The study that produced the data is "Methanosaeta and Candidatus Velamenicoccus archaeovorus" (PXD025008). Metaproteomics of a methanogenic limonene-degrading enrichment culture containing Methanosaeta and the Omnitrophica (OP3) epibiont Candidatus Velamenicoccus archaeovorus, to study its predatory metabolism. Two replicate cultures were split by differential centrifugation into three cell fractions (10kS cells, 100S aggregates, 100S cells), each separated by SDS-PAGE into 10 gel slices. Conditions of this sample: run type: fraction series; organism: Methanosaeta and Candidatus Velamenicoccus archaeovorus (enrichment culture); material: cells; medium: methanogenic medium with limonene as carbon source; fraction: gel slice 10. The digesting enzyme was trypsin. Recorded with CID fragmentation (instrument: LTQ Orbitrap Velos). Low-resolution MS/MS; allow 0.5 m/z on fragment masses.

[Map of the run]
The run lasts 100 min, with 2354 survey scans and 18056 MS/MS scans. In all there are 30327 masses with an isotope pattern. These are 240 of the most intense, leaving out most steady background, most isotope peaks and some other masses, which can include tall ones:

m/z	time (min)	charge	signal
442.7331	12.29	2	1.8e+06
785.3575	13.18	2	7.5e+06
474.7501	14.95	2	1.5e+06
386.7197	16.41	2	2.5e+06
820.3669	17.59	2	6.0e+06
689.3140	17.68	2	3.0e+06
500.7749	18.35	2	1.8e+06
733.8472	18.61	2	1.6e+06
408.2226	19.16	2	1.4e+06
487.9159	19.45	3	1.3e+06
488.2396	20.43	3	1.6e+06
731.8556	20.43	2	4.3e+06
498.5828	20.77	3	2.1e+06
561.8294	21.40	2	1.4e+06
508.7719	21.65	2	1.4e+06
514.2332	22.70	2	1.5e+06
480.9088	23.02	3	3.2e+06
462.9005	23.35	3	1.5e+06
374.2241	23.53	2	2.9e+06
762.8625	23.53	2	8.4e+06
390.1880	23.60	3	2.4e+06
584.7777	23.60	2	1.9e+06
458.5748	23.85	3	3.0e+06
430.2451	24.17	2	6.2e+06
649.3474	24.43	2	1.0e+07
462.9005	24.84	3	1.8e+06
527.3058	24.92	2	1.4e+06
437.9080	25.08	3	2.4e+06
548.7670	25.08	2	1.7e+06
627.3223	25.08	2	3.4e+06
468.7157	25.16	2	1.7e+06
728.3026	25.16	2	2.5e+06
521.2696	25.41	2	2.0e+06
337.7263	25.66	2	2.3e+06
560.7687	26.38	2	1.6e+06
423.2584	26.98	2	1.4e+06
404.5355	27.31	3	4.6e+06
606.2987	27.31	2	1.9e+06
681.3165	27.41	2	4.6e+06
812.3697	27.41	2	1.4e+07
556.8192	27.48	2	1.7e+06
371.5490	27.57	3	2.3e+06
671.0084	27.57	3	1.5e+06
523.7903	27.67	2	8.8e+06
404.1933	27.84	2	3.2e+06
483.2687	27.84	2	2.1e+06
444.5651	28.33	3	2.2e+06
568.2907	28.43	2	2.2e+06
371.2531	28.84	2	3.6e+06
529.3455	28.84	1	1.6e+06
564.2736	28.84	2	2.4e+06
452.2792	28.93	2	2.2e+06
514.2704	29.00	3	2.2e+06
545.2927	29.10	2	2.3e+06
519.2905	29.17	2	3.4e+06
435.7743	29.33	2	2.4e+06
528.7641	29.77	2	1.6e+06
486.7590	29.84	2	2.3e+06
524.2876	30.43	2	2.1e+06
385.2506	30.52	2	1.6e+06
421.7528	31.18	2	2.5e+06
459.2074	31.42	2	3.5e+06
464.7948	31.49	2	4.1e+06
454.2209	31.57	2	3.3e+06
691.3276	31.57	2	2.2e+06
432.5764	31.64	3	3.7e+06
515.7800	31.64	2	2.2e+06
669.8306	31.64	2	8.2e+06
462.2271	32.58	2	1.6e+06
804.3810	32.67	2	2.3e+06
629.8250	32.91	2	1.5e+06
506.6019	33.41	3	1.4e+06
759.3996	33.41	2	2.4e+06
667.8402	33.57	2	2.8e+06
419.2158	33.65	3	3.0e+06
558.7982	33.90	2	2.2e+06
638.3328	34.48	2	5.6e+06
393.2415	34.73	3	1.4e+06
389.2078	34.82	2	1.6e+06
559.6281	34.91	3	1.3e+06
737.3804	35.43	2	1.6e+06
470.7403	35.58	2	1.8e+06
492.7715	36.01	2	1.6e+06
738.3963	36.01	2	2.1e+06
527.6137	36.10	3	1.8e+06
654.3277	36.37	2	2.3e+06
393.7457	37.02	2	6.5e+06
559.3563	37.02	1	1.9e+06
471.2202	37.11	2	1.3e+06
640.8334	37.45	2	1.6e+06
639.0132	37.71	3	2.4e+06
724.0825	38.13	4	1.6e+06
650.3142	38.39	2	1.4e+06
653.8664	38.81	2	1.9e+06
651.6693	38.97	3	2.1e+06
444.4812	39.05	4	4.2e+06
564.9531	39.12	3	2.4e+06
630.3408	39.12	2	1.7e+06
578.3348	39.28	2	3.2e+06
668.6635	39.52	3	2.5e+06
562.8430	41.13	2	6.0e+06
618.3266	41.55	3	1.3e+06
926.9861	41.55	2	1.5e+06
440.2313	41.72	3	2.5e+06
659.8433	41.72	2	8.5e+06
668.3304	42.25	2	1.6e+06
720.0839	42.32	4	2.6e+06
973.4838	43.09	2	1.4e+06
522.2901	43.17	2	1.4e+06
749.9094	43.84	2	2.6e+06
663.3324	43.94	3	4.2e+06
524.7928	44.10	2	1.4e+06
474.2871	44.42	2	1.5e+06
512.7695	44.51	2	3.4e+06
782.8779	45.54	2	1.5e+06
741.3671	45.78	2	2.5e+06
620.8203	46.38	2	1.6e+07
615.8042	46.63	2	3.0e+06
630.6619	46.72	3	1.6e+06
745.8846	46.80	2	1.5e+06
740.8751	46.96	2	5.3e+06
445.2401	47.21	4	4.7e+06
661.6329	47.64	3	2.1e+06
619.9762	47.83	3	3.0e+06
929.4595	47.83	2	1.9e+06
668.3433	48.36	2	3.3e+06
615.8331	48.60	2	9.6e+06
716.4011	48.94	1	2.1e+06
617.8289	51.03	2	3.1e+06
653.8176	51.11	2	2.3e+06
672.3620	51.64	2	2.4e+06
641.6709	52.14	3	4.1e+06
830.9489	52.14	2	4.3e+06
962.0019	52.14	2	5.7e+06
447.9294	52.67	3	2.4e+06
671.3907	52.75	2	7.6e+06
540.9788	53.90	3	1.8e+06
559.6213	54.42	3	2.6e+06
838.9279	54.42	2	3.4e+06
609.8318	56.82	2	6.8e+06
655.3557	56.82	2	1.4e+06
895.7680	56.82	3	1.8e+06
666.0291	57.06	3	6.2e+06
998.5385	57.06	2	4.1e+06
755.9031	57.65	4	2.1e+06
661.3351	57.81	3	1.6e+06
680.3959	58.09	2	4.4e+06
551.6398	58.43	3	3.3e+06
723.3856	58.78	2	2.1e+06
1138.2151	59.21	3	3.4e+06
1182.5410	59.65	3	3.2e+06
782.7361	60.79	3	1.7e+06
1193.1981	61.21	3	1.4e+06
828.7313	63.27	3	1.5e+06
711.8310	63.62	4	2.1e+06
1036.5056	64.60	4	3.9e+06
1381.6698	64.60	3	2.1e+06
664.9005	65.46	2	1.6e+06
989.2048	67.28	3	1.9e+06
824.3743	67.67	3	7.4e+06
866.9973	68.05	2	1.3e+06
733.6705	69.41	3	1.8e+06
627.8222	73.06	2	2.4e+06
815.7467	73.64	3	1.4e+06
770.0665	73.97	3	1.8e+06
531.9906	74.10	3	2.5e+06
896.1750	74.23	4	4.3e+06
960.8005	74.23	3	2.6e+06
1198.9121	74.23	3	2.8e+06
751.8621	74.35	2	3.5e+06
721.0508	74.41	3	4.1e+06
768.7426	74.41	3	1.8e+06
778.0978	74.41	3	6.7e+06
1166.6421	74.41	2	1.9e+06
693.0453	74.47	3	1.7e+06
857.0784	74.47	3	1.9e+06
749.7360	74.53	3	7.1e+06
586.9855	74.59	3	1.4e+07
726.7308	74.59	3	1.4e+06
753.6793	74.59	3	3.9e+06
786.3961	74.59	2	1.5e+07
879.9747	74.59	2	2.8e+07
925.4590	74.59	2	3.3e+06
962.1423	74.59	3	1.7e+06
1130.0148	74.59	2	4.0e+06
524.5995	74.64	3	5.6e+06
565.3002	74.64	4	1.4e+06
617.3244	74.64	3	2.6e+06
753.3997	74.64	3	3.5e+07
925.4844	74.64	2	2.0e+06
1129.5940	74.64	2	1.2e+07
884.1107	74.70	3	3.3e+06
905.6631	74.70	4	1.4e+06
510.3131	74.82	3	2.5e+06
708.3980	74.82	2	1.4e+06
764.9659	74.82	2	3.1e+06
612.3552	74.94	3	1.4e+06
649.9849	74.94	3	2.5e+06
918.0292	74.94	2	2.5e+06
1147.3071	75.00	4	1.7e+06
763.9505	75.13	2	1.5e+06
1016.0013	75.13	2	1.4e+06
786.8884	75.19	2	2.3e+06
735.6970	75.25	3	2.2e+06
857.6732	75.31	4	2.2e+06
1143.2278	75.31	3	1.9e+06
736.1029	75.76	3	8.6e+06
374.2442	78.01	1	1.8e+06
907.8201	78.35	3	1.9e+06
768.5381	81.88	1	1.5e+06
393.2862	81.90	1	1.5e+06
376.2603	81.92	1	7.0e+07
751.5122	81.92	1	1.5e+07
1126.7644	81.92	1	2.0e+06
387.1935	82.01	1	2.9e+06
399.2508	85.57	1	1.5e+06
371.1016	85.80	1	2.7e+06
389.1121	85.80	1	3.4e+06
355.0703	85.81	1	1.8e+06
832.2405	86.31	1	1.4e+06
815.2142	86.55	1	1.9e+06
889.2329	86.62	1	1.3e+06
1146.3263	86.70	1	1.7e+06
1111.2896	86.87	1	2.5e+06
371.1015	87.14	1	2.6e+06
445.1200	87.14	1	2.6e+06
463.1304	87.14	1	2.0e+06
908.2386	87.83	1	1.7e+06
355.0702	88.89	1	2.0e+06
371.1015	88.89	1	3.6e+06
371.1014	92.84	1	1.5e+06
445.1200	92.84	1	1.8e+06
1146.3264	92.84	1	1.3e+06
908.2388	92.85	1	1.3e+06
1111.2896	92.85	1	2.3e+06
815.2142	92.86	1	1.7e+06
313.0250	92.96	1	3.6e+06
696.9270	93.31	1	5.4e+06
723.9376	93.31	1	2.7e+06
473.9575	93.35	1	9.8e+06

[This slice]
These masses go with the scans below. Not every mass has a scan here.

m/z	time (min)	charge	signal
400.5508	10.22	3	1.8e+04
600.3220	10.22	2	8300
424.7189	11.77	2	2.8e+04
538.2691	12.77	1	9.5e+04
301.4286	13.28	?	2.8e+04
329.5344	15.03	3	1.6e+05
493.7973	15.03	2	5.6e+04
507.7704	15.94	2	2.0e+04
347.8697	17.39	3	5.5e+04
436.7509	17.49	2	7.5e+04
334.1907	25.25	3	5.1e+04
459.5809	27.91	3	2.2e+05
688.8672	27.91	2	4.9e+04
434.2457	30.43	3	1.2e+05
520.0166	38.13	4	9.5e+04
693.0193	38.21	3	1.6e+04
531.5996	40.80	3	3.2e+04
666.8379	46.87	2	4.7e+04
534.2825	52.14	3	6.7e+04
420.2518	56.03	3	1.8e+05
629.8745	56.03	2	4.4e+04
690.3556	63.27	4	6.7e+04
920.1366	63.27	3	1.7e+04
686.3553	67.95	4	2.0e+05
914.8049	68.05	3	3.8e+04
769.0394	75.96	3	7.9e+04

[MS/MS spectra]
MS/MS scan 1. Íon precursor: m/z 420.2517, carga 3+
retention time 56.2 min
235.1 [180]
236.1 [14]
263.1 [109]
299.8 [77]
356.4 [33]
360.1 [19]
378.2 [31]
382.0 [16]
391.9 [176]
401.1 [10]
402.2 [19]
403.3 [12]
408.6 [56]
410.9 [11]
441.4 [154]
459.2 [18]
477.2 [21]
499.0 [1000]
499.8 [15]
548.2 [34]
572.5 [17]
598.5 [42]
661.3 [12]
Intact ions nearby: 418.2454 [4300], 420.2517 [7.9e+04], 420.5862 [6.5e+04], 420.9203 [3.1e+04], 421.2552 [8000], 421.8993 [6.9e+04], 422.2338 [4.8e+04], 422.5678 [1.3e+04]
Marked peaks:
598.5 → y5
299.8 → y5^2
356.4 → y6^2 +I
391.9 → y7^2 +A
441.4 → y8^2 +V
499.0 → y9^2 +D
263.1 → b2 +DF
378.2 → b3 +D
477.2 → b4 +V
548.2 → b5 +A
661.3 → b6 +I
235.1 → a2
Call: DFDVAIPIIKK [99%]

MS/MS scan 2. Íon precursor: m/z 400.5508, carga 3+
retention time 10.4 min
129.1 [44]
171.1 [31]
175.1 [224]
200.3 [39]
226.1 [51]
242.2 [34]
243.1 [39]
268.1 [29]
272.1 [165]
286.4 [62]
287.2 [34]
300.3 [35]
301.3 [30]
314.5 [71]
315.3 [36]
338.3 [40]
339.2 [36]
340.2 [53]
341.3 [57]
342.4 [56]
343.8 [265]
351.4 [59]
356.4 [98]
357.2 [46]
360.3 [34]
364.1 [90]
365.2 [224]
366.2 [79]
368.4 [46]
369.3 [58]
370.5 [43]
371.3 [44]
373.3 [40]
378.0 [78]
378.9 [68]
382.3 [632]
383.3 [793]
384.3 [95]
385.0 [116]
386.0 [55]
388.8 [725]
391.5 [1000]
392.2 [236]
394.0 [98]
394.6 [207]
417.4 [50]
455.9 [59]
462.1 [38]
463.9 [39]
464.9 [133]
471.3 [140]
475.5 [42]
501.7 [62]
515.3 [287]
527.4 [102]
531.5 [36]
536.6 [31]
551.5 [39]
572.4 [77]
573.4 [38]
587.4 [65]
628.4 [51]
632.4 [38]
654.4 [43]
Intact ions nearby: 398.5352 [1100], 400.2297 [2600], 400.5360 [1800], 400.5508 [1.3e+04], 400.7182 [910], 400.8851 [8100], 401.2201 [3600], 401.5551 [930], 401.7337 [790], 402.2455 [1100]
Marked peaks:
175.1 → y1 +R
272.1 → y2 +P
471.3 → y4 +AQ
572.4 → y5 +T
242.2 → b2 +KL
371.3 → b3 +E
628.4 → b5 +QE
365.2 → b6^2 +T
464.9 → b8^2 +AQ
382.3 → y3-H2O
383.3 → y3-NH3
527.4 → y9-H2O^2
356.4 → b6-H2O^2
394.6 → precursor-H2O^3
384.3 → y3-NH3 iso1
573.4 → y5 iso1
Call: KLEQETAQPR [99%]

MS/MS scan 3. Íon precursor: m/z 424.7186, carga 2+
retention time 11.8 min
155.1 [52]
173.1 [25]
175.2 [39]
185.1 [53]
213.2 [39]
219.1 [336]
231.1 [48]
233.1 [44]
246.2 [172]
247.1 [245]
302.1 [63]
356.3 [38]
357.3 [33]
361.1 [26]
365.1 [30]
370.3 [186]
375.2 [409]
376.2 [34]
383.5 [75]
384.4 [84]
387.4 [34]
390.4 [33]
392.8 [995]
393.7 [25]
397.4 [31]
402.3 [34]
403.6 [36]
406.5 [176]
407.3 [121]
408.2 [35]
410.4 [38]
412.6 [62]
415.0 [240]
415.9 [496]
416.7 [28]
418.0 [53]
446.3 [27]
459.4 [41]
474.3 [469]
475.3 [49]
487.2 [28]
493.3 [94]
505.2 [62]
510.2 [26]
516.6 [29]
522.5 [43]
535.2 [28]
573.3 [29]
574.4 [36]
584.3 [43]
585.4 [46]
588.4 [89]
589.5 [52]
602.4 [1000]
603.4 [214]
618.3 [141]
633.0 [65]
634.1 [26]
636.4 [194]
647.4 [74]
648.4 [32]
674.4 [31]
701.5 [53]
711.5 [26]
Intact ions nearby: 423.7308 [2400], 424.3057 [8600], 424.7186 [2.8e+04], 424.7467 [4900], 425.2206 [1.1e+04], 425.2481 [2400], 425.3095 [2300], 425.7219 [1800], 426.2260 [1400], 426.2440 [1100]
Marked peaks:
175.2 → y1 +R
246.2 → y2 +A
474.3 → y4 +VE
602.4 → y5 +Q
247.1 → b2 +M[+15.9949]V
603.4 → b5 +QVE
674.4 → b6 +A
584.3 → y5-H2O
219.1 → a2
375.2 → y3 or b3
415.9 → precursor-H2O^2
475.3 → y4 iso1
Call: M[+15.9949]VQVEAR [90%]

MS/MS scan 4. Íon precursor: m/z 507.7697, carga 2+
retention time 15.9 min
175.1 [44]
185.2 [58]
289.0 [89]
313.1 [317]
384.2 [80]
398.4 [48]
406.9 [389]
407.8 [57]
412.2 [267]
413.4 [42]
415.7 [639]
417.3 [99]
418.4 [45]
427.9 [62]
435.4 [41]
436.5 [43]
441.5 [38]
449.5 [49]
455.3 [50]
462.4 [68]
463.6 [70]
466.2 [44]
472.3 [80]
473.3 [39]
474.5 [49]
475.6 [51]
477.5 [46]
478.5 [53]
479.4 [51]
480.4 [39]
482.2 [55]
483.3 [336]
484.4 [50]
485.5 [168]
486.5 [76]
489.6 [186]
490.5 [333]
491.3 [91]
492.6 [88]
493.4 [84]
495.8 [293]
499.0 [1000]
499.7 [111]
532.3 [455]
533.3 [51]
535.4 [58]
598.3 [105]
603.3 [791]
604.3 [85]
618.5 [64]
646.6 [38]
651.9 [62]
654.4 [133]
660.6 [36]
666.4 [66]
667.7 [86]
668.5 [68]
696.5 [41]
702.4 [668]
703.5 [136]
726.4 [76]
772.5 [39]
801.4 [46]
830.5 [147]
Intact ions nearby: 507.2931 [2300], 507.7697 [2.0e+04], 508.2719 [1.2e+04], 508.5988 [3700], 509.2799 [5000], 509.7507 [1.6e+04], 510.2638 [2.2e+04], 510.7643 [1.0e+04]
Marked peaks:
175.1 → y1 +R
417.3 → y3 +QN
532.3 → y4 +D
603.3 → y5 +A
702.4 → y6 +V
830.5 → y7 +Q
415.7 → y7^2
185.2 → b2 +AL
313.1 → b3 +Q
412.2 → b4 +V
483.3 → b5 +A
598.3 → b6 +D
726.4 → b7 +Q
466.2 → b5-NH3
384.2 → a4
455.3 → a5
499.0 → precursor-H2O^2
413.4 → b4 iso1
484.4 → b5 iso1
533.3 → y4 iso1
604.3 → y5 iso1
703.5 → y6 iso1
Call: ALQVADQNR [99%]

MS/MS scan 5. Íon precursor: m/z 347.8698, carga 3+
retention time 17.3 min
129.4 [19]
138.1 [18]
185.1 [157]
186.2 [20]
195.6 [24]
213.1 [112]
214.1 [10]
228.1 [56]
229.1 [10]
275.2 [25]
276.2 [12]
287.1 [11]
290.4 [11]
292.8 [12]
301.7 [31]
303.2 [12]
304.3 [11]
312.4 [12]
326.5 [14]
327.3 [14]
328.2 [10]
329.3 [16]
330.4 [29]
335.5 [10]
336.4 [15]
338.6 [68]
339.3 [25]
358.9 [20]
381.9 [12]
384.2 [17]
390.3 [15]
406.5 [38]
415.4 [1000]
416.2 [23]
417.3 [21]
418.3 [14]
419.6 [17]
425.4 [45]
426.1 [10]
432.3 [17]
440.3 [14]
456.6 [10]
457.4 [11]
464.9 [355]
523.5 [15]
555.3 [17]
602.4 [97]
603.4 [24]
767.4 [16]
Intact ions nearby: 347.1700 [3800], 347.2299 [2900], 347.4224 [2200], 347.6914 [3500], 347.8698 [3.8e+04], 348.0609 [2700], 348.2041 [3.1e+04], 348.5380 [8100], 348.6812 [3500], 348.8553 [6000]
Marked peaks:
275.2 → y2 +KK
602.4 → y5 +PDD
301.7 → y5^2
415.4 → y7^2 +LN
464.9 → y8^2 +V
213.1 → b2 +IV
185.1 → a2
603.4 → y5 iso1
Call: IVLNPDDKK [99%]

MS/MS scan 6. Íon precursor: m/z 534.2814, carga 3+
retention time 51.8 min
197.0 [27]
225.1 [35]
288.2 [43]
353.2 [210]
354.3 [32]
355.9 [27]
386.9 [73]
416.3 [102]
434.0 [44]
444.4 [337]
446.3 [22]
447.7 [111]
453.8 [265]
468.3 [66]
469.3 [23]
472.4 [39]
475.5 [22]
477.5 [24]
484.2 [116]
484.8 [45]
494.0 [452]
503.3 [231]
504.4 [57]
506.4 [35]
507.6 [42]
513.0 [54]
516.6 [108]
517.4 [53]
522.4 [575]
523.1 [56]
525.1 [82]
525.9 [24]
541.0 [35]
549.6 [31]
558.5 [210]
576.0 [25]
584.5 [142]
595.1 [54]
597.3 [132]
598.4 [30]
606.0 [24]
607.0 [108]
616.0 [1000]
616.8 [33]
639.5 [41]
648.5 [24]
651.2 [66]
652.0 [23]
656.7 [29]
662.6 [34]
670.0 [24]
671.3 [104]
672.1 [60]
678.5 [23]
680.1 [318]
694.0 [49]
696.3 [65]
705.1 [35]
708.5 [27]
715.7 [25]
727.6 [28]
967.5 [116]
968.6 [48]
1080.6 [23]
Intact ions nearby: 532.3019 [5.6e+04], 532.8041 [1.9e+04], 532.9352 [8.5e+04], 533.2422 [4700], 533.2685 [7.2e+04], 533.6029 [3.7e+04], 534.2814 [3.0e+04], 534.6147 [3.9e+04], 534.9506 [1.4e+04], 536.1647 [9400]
Marked peaks:
288.2 → y2 +IR
416.3 → y3 +Q
503.3 → y4 +S
386.9 → y6^2 +RL
444.4 → y7^2 +D
494.0 → y8^2 +V
558.5 → y9^2 +E
616.0 → y10^2 +D
680.1 → y11^2 +Q
453.8 → y11^3
607.0 → y10-H2O^2
447.7 → y11-H2O^3
225.1 → b2-H2O
353.2 → b3-H2O
468.3 → b4-H2O
597.3 → b5-H2O
696.3 → b6-H2O
967.5 → b8-H2O
484.2 → b8-H2O^2
1080.6 → b9-H2O
584.5 → b10-H2O^2
671.3 → y11-H2O^2 or y11-NH3^2
354.3 → b3-H2O iso1
469.3 → b4-H2O iso1
504.4 → y4 iso1
968.6 → b8-H2O iso1
Call: ELQDEVDRLSQIR [99%]

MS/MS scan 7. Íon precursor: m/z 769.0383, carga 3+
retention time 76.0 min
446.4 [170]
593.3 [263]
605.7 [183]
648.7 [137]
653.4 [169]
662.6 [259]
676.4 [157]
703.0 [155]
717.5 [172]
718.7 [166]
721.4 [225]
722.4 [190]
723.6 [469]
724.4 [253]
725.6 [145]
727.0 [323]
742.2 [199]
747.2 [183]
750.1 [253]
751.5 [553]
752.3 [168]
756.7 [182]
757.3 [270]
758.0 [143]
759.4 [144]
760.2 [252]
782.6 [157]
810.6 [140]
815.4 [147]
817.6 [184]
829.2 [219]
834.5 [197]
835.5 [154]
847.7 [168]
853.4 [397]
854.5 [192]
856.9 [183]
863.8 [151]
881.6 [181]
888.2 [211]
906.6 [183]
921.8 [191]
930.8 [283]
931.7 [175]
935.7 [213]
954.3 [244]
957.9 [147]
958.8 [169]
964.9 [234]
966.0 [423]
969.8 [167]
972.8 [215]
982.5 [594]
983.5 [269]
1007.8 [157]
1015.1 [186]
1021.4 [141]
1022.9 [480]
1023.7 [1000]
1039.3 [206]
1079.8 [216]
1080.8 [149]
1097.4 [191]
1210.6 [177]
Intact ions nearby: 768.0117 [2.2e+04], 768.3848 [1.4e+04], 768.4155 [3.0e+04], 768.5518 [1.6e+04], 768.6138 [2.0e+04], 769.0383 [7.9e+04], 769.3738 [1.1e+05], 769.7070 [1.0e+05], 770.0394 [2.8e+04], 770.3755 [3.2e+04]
Marked peaks:
446.4 → y4
593.3 → y5 +F
853.4 → y7 +EM
982.5 → y8 +E
1022.9 → y17^2
662.6 → b11^2
727.0 → b12^2 +E
856.9 → b14^2 +EM
930.8 → b15^2 +F
966.0 → b16^2 +A
1023.7 → b17^2 +D
605.7 → y10^2 or b10^2
1210.6 → y10 or b10
854.5 → y7 iso1
983.5 → y8 iso1
Call: LFTDDRLYADIEEMFADLK [99%]

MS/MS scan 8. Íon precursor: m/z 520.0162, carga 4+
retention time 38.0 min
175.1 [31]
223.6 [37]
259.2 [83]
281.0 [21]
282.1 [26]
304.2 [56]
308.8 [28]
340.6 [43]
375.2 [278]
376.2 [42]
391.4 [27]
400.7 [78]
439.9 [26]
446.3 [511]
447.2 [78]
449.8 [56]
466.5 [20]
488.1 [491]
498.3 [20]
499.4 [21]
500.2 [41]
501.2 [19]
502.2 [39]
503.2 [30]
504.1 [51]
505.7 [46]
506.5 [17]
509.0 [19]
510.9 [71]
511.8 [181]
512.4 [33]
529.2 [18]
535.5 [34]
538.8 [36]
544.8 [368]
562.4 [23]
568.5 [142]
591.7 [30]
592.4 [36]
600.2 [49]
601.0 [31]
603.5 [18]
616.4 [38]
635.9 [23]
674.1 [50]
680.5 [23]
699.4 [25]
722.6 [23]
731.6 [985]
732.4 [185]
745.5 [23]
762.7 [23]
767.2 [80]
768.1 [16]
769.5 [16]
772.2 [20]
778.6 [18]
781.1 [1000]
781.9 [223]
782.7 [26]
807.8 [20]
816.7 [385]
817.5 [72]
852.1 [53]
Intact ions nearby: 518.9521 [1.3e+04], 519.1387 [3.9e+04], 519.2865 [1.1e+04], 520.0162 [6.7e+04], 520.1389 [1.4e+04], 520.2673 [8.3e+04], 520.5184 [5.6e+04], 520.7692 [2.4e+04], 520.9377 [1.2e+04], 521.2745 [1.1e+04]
Marked peaks:
175.1 → y1 +R
304.2 → y2 +E
375.2 → y3 +A
446.3 → y4 +A
259.2 → y5^2 +A
616.4 → y6 +V
699.4 → y13^2
680.5 → b6
488.1 → b13^3
781.1 → b14^2 +V
816.7 → b15^2 +A
544.8 → b15^3
852.1 → b16^2 +A
568.5 → b16^3
731.6 → b13^2 or y7
376.2 → y3 iso1
447.2 → y4 iso1
Call: HKIVSDPEHGVFDVAAAER [99%]

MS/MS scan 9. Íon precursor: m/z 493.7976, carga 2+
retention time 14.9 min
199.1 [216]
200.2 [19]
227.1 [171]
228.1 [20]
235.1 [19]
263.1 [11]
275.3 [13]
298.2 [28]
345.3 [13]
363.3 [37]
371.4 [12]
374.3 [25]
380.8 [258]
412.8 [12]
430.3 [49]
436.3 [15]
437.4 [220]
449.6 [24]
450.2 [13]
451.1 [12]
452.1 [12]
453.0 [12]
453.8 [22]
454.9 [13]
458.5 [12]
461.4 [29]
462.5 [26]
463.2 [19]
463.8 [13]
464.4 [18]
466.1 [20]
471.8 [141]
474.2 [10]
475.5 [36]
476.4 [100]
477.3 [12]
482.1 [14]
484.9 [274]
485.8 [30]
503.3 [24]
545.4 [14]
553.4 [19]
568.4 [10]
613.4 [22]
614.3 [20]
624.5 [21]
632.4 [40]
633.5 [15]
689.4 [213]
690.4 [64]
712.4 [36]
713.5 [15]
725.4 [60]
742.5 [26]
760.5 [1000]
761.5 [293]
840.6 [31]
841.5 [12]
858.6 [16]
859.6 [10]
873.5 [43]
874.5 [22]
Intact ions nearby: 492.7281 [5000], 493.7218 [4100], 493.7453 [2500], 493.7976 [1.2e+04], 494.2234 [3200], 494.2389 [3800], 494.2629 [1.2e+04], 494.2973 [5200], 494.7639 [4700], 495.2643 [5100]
Marked peaks:
374.3 → y3 +VKK
503.3 → y4 +E
632.4 → y5 +E
689.4 → y6 +G
760.5 → y7 +A
380.8 → y7^2
873.5 → y8 +L
437.4 → y8^2
227.1 → b2 +LL
298.2 → b3 +A
613.4 → b6 +GEE
712.4 → b7 +V
840.6 → b8 +K
742.5 → y7-H2O
199.1 → a2
484.9 → precursor-H2O^2
633.5 → y5 iso1
690.4 → y6 iso1
713.5 → b7 iso1
761.5 → y7 iso1
841.5 → b8 iso1
874.5 → y8 iso1
Call: LLAGEEVKK [99%]

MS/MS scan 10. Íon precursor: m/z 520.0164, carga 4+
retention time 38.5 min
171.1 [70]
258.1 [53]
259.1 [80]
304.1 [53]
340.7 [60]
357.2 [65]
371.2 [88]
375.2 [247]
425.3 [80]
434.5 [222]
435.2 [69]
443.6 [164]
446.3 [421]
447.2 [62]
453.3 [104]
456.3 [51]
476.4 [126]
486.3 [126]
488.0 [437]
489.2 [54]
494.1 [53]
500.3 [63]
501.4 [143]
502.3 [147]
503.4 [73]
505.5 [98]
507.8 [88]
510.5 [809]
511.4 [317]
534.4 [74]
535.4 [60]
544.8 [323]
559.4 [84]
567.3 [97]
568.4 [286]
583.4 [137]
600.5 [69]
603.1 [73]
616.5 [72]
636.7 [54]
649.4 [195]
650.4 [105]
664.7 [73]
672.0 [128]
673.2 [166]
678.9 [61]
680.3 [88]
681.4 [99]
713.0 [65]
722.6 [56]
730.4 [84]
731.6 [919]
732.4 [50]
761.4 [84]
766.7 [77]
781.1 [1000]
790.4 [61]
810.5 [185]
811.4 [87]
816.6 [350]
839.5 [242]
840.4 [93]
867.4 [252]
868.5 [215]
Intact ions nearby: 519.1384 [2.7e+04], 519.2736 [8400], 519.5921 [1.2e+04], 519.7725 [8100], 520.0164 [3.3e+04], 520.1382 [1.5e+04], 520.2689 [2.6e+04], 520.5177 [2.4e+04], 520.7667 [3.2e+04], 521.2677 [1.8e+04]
Same precursor as scan 8 and at about the same time. Shared peaks include scan 8's b14^2, b15^2, b15^3, y2, y3, y4, y5^2 and y6.
Marked peaks:
304.1 → y2 +ER
375.2 → y3 +A
446.3 → y4 +A
259.1 → y5^2 +A
616.5 → y6 +V
434.5 → y12^3
567.3 → y16^3
680.3 → b6
340.7 → b6^2
600.5 → b11^2
488.0 → b13^3 +FD
781.1 → b14^2 +V
816.6 → b15^2 +A
544.8 → b15^3
500.3 → y5-NH3
731.6 → b13^2 or y7
447.2 → y4 iso1
Call: HKIVSDPEHGVFDVAAAER [99%]

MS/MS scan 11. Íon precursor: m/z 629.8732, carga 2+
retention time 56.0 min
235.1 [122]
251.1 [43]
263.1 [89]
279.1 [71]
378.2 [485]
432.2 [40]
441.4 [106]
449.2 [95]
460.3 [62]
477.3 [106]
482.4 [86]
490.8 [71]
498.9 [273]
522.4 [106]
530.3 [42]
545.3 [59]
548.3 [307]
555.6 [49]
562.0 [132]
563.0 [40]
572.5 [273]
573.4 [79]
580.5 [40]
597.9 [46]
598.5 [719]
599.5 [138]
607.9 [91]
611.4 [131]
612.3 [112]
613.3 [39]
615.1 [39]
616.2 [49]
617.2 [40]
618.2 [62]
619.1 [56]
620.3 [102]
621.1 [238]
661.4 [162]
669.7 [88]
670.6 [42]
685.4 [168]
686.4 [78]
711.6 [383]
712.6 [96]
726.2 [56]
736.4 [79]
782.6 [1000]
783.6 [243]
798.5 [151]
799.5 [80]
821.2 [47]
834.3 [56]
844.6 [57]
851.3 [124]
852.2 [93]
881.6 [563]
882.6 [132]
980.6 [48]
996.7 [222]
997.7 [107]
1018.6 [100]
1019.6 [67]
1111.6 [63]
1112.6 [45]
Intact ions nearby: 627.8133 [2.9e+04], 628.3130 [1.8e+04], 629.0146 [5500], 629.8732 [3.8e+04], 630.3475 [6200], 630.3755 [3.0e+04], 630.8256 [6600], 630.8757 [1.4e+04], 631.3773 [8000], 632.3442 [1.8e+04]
The same neutral mass as scan 1, in a different charge state and at about the same time. The peaks in common include that scan's b2, b3, b4, b5, b6, y5, y8^2 and y9^2.
Marked peaks:
598.5 → y5
711.6 → y6 +I
782.6 → y7 +A
881.6 → y8 +V
441.4 → y8^2
996.7 → y9 +D
498.9 → y9^2
572.5 → y10^2 +F
263.1 → b2 +DF
378.2 → b3 +D
477.3 → b4 +V
548.3 → b5 +A
661.4 → b6 +I
1112.6 → b10
580.5 → y5-H2O
460.3 → b4-NH3
530.3 → b5-H2O
235.1 → a2
449.2 → a4
621.1 → precursor-H2O^2
599.5 → y5 iso1
712.6 → y6 iso1
783.6 → y7 iso1
882.6 → y8 iso1
997.7 → y9 iso1
Call: DFDVAIPIIKK [99%]

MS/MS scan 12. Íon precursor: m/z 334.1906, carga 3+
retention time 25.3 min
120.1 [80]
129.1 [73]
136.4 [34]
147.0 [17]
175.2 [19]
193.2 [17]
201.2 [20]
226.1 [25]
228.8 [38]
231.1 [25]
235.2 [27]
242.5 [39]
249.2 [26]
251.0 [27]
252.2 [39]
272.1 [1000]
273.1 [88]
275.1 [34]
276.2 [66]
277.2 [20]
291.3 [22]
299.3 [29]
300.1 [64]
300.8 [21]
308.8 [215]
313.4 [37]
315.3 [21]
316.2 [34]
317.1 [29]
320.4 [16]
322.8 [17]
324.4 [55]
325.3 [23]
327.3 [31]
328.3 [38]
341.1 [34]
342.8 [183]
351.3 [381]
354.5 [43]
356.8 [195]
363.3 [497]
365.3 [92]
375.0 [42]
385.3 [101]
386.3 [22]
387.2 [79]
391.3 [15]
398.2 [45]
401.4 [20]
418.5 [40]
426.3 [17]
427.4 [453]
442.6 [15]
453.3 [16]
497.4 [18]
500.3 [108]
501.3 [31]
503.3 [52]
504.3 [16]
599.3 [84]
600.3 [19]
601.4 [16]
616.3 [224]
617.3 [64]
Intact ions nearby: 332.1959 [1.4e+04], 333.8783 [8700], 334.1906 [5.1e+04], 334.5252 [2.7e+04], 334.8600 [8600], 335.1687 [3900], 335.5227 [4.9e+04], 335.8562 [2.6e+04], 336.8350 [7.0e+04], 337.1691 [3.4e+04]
Marked peaks:
272.1 → y2 +PR
385.3 → y3 +I
500.3 → y4 +D
363.3 → y6^2 +PQ
427.4 → y7^2 +K
276.2 → b2 +FK
616.3 → b5 +PQD
308.8 → b5^2
365.3 → b6^2 +I
120.1 → immonium F
386.3 → y3 iso1
617.3 → b5 iso1
Call: FKPQDIPR [99%]

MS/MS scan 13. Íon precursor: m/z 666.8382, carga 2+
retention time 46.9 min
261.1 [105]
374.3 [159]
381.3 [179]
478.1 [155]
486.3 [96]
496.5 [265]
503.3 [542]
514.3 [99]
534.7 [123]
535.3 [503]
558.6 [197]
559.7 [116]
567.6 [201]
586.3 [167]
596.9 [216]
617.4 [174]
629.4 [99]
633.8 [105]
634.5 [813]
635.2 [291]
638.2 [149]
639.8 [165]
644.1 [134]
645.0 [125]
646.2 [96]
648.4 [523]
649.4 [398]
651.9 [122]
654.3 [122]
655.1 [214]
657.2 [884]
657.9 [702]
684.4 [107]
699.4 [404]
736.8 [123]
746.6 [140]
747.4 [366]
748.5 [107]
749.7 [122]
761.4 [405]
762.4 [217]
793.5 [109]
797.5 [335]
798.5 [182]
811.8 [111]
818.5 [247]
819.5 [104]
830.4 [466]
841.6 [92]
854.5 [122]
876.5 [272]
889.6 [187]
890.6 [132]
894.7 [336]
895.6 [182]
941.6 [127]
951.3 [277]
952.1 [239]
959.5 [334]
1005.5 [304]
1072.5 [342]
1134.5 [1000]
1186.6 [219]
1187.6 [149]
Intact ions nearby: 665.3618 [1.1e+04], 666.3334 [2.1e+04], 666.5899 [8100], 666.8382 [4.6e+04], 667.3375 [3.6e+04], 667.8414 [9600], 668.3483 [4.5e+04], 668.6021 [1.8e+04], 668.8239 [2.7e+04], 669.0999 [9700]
Marked peaks:
261.1 → y2 +NK
374.3 → y3 +L
634.5 → y5 +ME
747.4 → y6 +L
876.5 → y7 +E
1005.5 → y8 +E
1134.5 → y9 +E
586.3 → b5
699.4 → b6 +L
830.4 → b7 +M
959.5 → b8 +E
1072.5 → b9 +L
1186.6 → b10 +N
503.3 → y4 or y8^2
617.4 → y10^2 or y5-NH3
657.9 → precursor-H2O^2
748.5 → y6 iso1
1187.6 → b10 iso1
Call: VVEEELMELNK [99%]

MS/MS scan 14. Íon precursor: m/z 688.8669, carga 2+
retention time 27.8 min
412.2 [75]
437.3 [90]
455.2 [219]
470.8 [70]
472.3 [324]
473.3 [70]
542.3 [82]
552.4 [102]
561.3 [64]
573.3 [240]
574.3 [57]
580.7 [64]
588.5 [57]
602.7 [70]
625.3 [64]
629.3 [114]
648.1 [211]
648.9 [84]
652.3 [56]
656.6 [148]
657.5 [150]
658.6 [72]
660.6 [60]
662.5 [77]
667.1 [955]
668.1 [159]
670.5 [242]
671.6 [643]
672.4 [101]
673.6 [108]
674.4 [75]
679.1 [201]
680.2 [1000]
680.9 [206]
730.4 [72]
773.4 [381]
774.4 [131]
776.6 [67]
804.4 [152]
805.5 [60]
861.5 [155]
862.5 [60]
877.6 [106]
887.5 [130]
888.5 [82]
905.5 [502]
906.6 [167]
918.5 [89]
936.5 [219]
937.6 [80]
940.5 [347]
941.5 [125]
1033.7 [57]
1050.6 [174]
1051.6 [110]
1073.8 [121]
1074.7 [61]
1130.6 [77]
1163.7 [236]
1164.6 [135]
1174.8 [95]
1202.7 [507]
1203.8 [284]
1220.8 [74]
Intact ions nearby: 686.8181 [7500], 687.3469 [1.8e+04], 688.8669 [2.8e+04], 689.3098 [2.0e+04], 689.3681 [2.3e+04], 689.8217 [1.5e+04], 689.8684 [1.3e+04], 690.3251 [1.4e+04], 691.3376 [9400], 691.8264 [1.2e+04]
Marked peaks:
472.3 → y4
573.3 → y5 +T
773.4 → y7 +SL
936.5 → y8 +Y
1050.6 → y9 +N
1163.7 → y10 +L
660.6 → y11^2 +R
804.4 → b7
905.5 → b8 +T
1202.7 → b11 +PAE
455.2 → y4-NH3
918.5 → y8-H2O
887.5 → b8-H2O
776.6 → a7
877.6 → a8
680.2 → precursor-H2O^2
473.3 → y4 iso1
574.3 → y5 iso1
774.4 → y7 iso1
805.5 → b7 iso1
906.6 → b8 iso1
937.6 → y8 iso1
1051.6 → y9 iso1
1164.6 → y10 iso1
1203.8 → b11 iso1
Call: GRLNYSLTPAER [99%]

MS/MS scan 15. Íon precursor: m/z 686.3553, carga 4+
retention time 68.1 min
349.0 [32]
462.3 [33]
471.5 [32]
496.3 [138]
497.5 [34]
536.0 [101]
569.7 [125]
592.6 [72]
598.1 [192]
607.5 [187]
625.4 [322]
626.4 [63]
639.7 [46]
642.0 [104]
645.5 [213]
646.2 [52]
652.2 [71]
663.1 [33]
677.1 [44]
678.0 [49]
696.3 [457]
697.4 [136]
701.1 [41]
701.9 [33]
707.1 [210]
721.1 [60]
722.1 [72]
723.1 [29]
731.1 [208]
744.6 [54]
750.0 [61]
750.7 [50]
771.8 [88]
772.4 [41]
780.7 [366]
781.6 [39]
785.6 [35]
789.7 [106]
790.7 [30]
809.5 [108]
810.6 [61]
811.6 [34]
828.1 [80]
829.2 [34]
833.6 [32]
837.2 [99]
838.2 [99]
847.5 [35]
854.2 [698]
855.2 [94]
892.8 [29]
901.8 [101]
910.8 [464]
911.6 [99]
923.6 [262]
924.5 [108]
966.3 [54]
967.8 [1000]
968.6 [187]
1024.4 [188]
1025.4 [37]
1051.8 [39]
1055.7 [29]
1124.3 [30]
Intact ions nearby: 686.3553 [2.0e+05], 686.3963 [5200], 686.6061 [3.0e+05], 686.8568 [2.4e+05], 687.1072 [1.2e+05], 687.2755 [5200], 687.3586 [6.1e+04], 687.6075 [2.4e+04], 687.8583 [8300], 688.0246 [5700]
Marked peaks:
496.3 → y4
625.4 → y5 +E
696.3 → y6 +A
809.5 → y7 +L
731.1 → y13^2
780.7 → y14^2 +V
837.2 → y15^2 +L
966.3 → y17^2 +EE
471.5 → b9^2
536.0 → b10^2 +E
642.0 → b12^2 +LV
721.1 → b14^2 +AS
789.7 → b15^2 +H
854.2 → b16^2 +E
569.7 → b16^3
910.8 → b17^2 +I
607.5 → b17^3
967.8 → b18^2 +N
645.5 → b18^3
1024.4 → b19^2 +L
707.1 → b20^3 +A
1124.3 → b21^2 +E
901.8 → y16^2 or b17-H2O^2
923.6 → y8 or b9-H2O
497.5 → y4 iso1
626.4 → y5 iso1
697.4 → y6 iso1
810.6 → y7 iso1
Call: IMKPASIAEELVASHEINLAEYEGK [99%]

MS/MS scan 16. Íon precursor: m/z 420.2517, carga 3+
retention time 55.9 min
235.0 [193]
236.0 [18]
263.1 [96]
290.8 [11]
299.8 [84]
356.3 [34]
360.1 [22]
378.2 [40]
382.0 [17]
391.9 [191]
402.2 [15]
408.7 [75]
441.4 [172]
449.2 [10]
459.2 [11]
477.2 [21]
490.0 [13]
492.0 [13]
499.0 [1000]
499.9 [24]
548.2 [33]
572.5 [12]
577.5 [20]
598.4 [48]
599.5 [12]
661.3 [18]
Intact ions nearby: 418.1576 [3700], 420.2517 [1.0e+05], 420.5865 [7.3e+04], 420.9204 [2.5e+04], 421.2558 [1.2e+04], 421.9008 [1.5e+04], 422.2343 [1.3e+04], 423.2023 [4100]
Same precursor as scan 1 and at about the same time. The peaks in common include scan 1's b5, b6, y5, y5^2, y6^2, y7^2, y8^2 and y9^2.
Marked peaks:
598.4 → y5
299.8 → y5^2
356.3 → y6^2 +I
391.9 → y7^2 +A
441.4 → y8^2 +V
499.0 → y9^2 +D
263.1 → b2 +DF
378.2 → b3 +D
477.2 → b4 +V
548.2 → b5 +A
661.3 → b6 +I
360.1 → b3-H2O
235.0 → a2
599.5 → y5 iso1
Call: DFDVAIPIIKK [99%]

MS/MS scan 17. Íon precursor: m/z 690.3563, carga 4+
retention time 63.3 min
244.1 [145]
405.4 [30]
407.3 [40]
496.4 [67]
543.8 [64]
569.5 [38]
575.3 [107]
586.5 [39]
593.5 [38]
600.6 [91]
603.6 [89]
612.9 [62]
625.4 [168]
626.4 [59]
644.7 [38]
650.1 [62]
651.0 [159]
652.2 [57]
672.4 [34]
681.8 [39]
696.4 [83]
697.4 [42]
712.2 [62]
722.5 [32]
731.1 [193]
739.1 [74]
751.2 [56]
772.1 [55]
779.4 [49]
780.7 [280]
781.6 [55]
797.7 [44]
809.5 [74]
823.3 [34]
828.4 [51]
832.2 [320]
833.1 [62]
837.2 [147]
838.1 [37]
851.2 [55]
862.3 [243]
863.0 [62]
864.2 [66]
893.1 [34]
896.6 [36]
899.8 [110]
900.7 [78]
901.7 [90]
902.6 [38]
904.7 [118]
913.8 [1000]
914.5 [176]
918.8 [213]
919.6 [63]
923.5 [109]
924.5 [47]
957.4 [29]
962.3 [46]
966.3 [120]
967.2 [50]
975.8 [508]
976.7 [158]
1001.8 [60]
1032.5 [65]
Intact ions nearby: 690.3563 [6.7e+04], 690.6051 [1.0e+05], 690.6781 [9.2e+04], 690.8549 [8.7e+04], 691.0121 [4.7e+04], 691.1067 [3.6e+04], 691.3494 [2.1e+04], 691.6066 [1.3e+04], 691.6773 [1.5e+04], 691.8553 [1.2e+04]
Relative to scan 15, this peptide measures about 16.00 Da heavier. The peaks in common include that scan's y4, y5, y6, y7, y13^2, y14^2, y15^2 and y17^2. Moved by the same mass, divided by the ion's charge: scan 15's b12^2 to 650.1, b15^2 to 797.7, b16^2 to 862.3, b16^3 to 575.3, b17^2 to 918.8.
Marked peaks:
496.4 → y4
625.4 → y5 +E
696.4 → y6 +A
809.5 → y7 +L
923.5 → y8 +N
731.1 → y13^2
780.7 → y14^2 +V
837.2 → y15^2 +L
901.7 → y16^2 +E
966.3 → y17^2 +E
600.6 → b11^2
650.1 → b12^2 +V
797.7 → b15^2 +ASH
862.3 → b16^2 +E
575.3 → b16^3
918.8 → b17^2 +I
975.8 → b18^2 +N
651.0 → b18^3
244.1 → b4^2 or b2-NH3
697.4 → y6 iso1
924.5 → y8 iso1
Call: IM[+15.9949]KPASIAEELVASHEINLAEYEGK [99%]

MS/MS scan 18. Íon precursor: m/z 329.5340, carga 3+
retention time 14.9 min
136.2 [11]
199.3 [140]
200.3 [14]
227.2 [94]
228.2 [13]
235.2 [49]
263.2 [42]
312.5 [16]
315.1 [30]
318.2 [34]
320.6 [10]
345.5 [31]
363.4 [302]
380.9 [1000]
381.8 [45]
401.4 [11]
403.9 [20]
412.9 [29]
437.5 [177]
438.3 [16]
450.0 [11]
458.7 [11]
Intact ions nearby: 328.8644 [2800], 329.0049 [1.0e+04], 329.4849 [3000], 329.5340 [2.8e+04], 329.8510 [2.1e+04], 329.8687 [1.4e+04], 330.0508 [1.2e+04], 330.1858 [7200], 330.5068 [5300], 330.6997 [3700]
The same neutral mass as scan 9, at another charge and at about the same time. The peaks in common include that scan's b2, y7^2 and y8^2.
Marked peaks:
345.5 → y6^2
380.9 → y7^2 +A
437.5 → y8^2 +L
227.2 → b2 +LL
199.3 → a2
Call: LLAGEEVKK [90%]

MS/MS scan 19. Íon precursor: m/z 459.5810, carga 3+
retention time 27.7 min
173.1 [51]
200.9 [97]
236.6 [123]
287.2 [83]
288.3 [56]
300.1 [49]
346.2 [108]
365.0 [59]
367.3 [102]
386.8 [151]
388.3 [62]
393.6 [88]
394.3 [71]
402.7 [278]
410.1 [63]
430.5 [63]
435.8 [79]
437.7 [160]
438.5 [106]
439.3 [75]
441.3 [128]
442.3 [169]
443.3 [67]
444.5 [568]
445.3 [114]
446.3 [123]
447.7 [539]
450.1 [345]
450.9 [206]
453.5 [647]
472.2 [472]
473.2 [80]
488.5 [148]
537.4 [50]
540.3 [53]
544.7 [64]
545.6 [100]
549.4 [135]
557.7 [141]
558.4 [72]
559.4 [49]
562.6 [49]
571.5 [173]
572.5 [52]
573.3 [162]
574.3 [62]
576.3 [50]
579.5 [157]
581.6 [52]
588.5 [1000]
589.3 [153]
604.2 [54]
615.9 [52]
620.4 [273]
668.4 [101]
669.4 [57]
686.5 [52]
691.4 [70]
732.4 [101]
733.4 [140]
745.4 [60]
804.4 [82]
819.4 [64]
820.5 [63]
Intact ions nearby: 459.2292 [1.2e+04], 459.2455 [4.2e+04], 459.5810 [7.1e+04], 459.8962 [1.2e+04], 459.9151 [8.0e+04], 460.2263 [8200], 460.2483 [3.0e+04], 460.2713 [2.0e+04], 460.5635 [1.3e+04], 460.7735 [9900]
The same neutral mass as scan 14, in a different charge state and at about the same time. Shared peaks include scan 14's b7, y4 and y5.
Marked peaks:
472.2 → y4
236.6 → y4^2
573.3 → y5 +T
686.5 → y6 +L
441.3 → b4
604.2 → b5 +Y
691.4 → b6 +S
346.2 → b6^2
804.4 → b7 +L
402.7 → b7^2
453.5 → b8^2 +T
537.4 → b10^2 +PA
444.5 → b8-H2O^2
287.2 → y5^2 or y2-NH3
473.2 → y4 iso1
574.3 → y5 iso1
Call: GRLNYSLTPAER [98%]

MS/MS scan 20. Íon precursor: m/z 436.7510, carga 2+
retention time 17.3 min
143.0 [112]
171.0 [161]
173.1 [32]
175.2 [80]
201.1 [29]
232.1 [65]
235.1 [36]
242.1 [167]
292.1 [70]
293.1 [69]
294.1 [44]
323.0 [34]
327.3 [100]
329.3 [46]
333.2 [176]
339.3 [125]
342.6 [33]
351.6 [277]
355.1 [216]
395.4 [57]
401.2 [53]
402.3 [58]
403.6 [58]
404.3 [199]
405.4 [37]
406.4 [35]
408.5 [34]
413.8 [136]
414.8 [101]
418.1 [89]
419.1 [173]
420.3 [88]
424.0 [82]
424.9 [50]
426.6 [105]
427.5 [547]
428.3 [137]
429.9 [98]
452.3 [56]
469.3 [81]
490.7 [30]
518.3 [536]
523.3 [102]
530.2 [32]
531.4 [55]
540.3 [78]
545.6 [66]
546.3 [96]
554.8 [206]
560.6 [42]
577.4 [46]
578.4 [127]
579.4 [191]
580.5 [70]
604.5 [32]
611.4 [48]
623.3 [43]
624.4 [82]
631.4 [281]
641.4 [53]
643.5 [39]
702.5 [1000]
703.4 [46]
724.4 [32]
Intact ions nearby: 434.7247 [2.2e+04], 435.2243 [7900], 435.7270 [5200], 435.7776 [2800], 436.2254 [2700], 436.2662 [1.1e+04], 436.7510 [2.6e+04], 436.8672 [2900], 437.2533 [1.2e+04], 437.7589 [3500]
Marked peaks:
175.2 → y1 +R
232.1 → y2 +G
333.2 → y3 +T
404.3 → y4 +A
518.3 → y5 +N
631.4 → y6 +L
702.5 → y7 +A
401.2 → y8^2 +V
171.0 → b2 +AV
242.1 → b3 +A
355.1 → b4 +L
469.3 → b5 +N
540.3 → b6 +A
641.4 → b7 +T
452.3 → b5-NH3
523.3 → b6-NH3
623.3 → b7-H2O
624.4 → b7-NH3
327.3 → a4
427.5 → precursor-H2O^2
405.4 → y4 iso1
703.4 → y7 iso1
Call: AVALNATGR [99%]

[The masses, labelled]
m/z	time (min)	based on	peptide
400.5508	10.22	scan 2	KLEQETAQPR
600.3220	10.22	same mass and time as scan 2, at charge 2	KLEQETAQPR
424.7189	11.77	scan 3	M[+15.9949]VQVEAR
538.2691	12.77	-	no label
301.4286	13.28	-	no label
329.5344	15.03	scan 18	LLAGEEVKK
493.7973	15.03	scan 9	LLAGEEVKK
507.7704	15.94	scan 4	ALQVADQNR
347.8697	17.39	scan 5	IVLNPDDKK
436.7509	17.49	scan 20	AVALNATGR
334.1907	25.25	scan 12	FKPQDIPR
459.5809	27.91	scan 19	GRLNYSLTPAER
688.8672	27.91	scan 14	GRLNYSLTPAER
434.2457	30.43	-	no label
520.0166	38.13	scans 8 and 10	HKIVSDPEHGVFDVAAAER
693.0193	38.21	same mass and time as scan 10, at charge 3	HKIVSDPEHGVFDVAAAER
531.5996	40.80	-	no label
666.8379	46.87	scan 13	VVEEELMELNK
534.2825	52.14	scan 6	ELQDEVDRLSQIR
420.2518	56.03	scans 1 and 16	DFDVAIPIIKK
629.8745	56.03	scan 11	DFDVAIPIIKK
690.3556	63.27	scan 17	IM[+15.9949]KPASIAEELVASHEINLAEYEGK
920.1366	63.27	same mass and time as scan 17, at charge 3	IM[+15.9949]KPASIAEELVASHEINLAEYEGK
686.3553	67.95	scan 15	IMKPASIAEELVASHEINLAEYEGK
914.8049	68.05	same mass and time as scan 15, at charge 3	IMKPASIAEELVASHEINLAEYEGK
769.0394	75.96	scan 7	LFTDDRLYADIEEMFADLK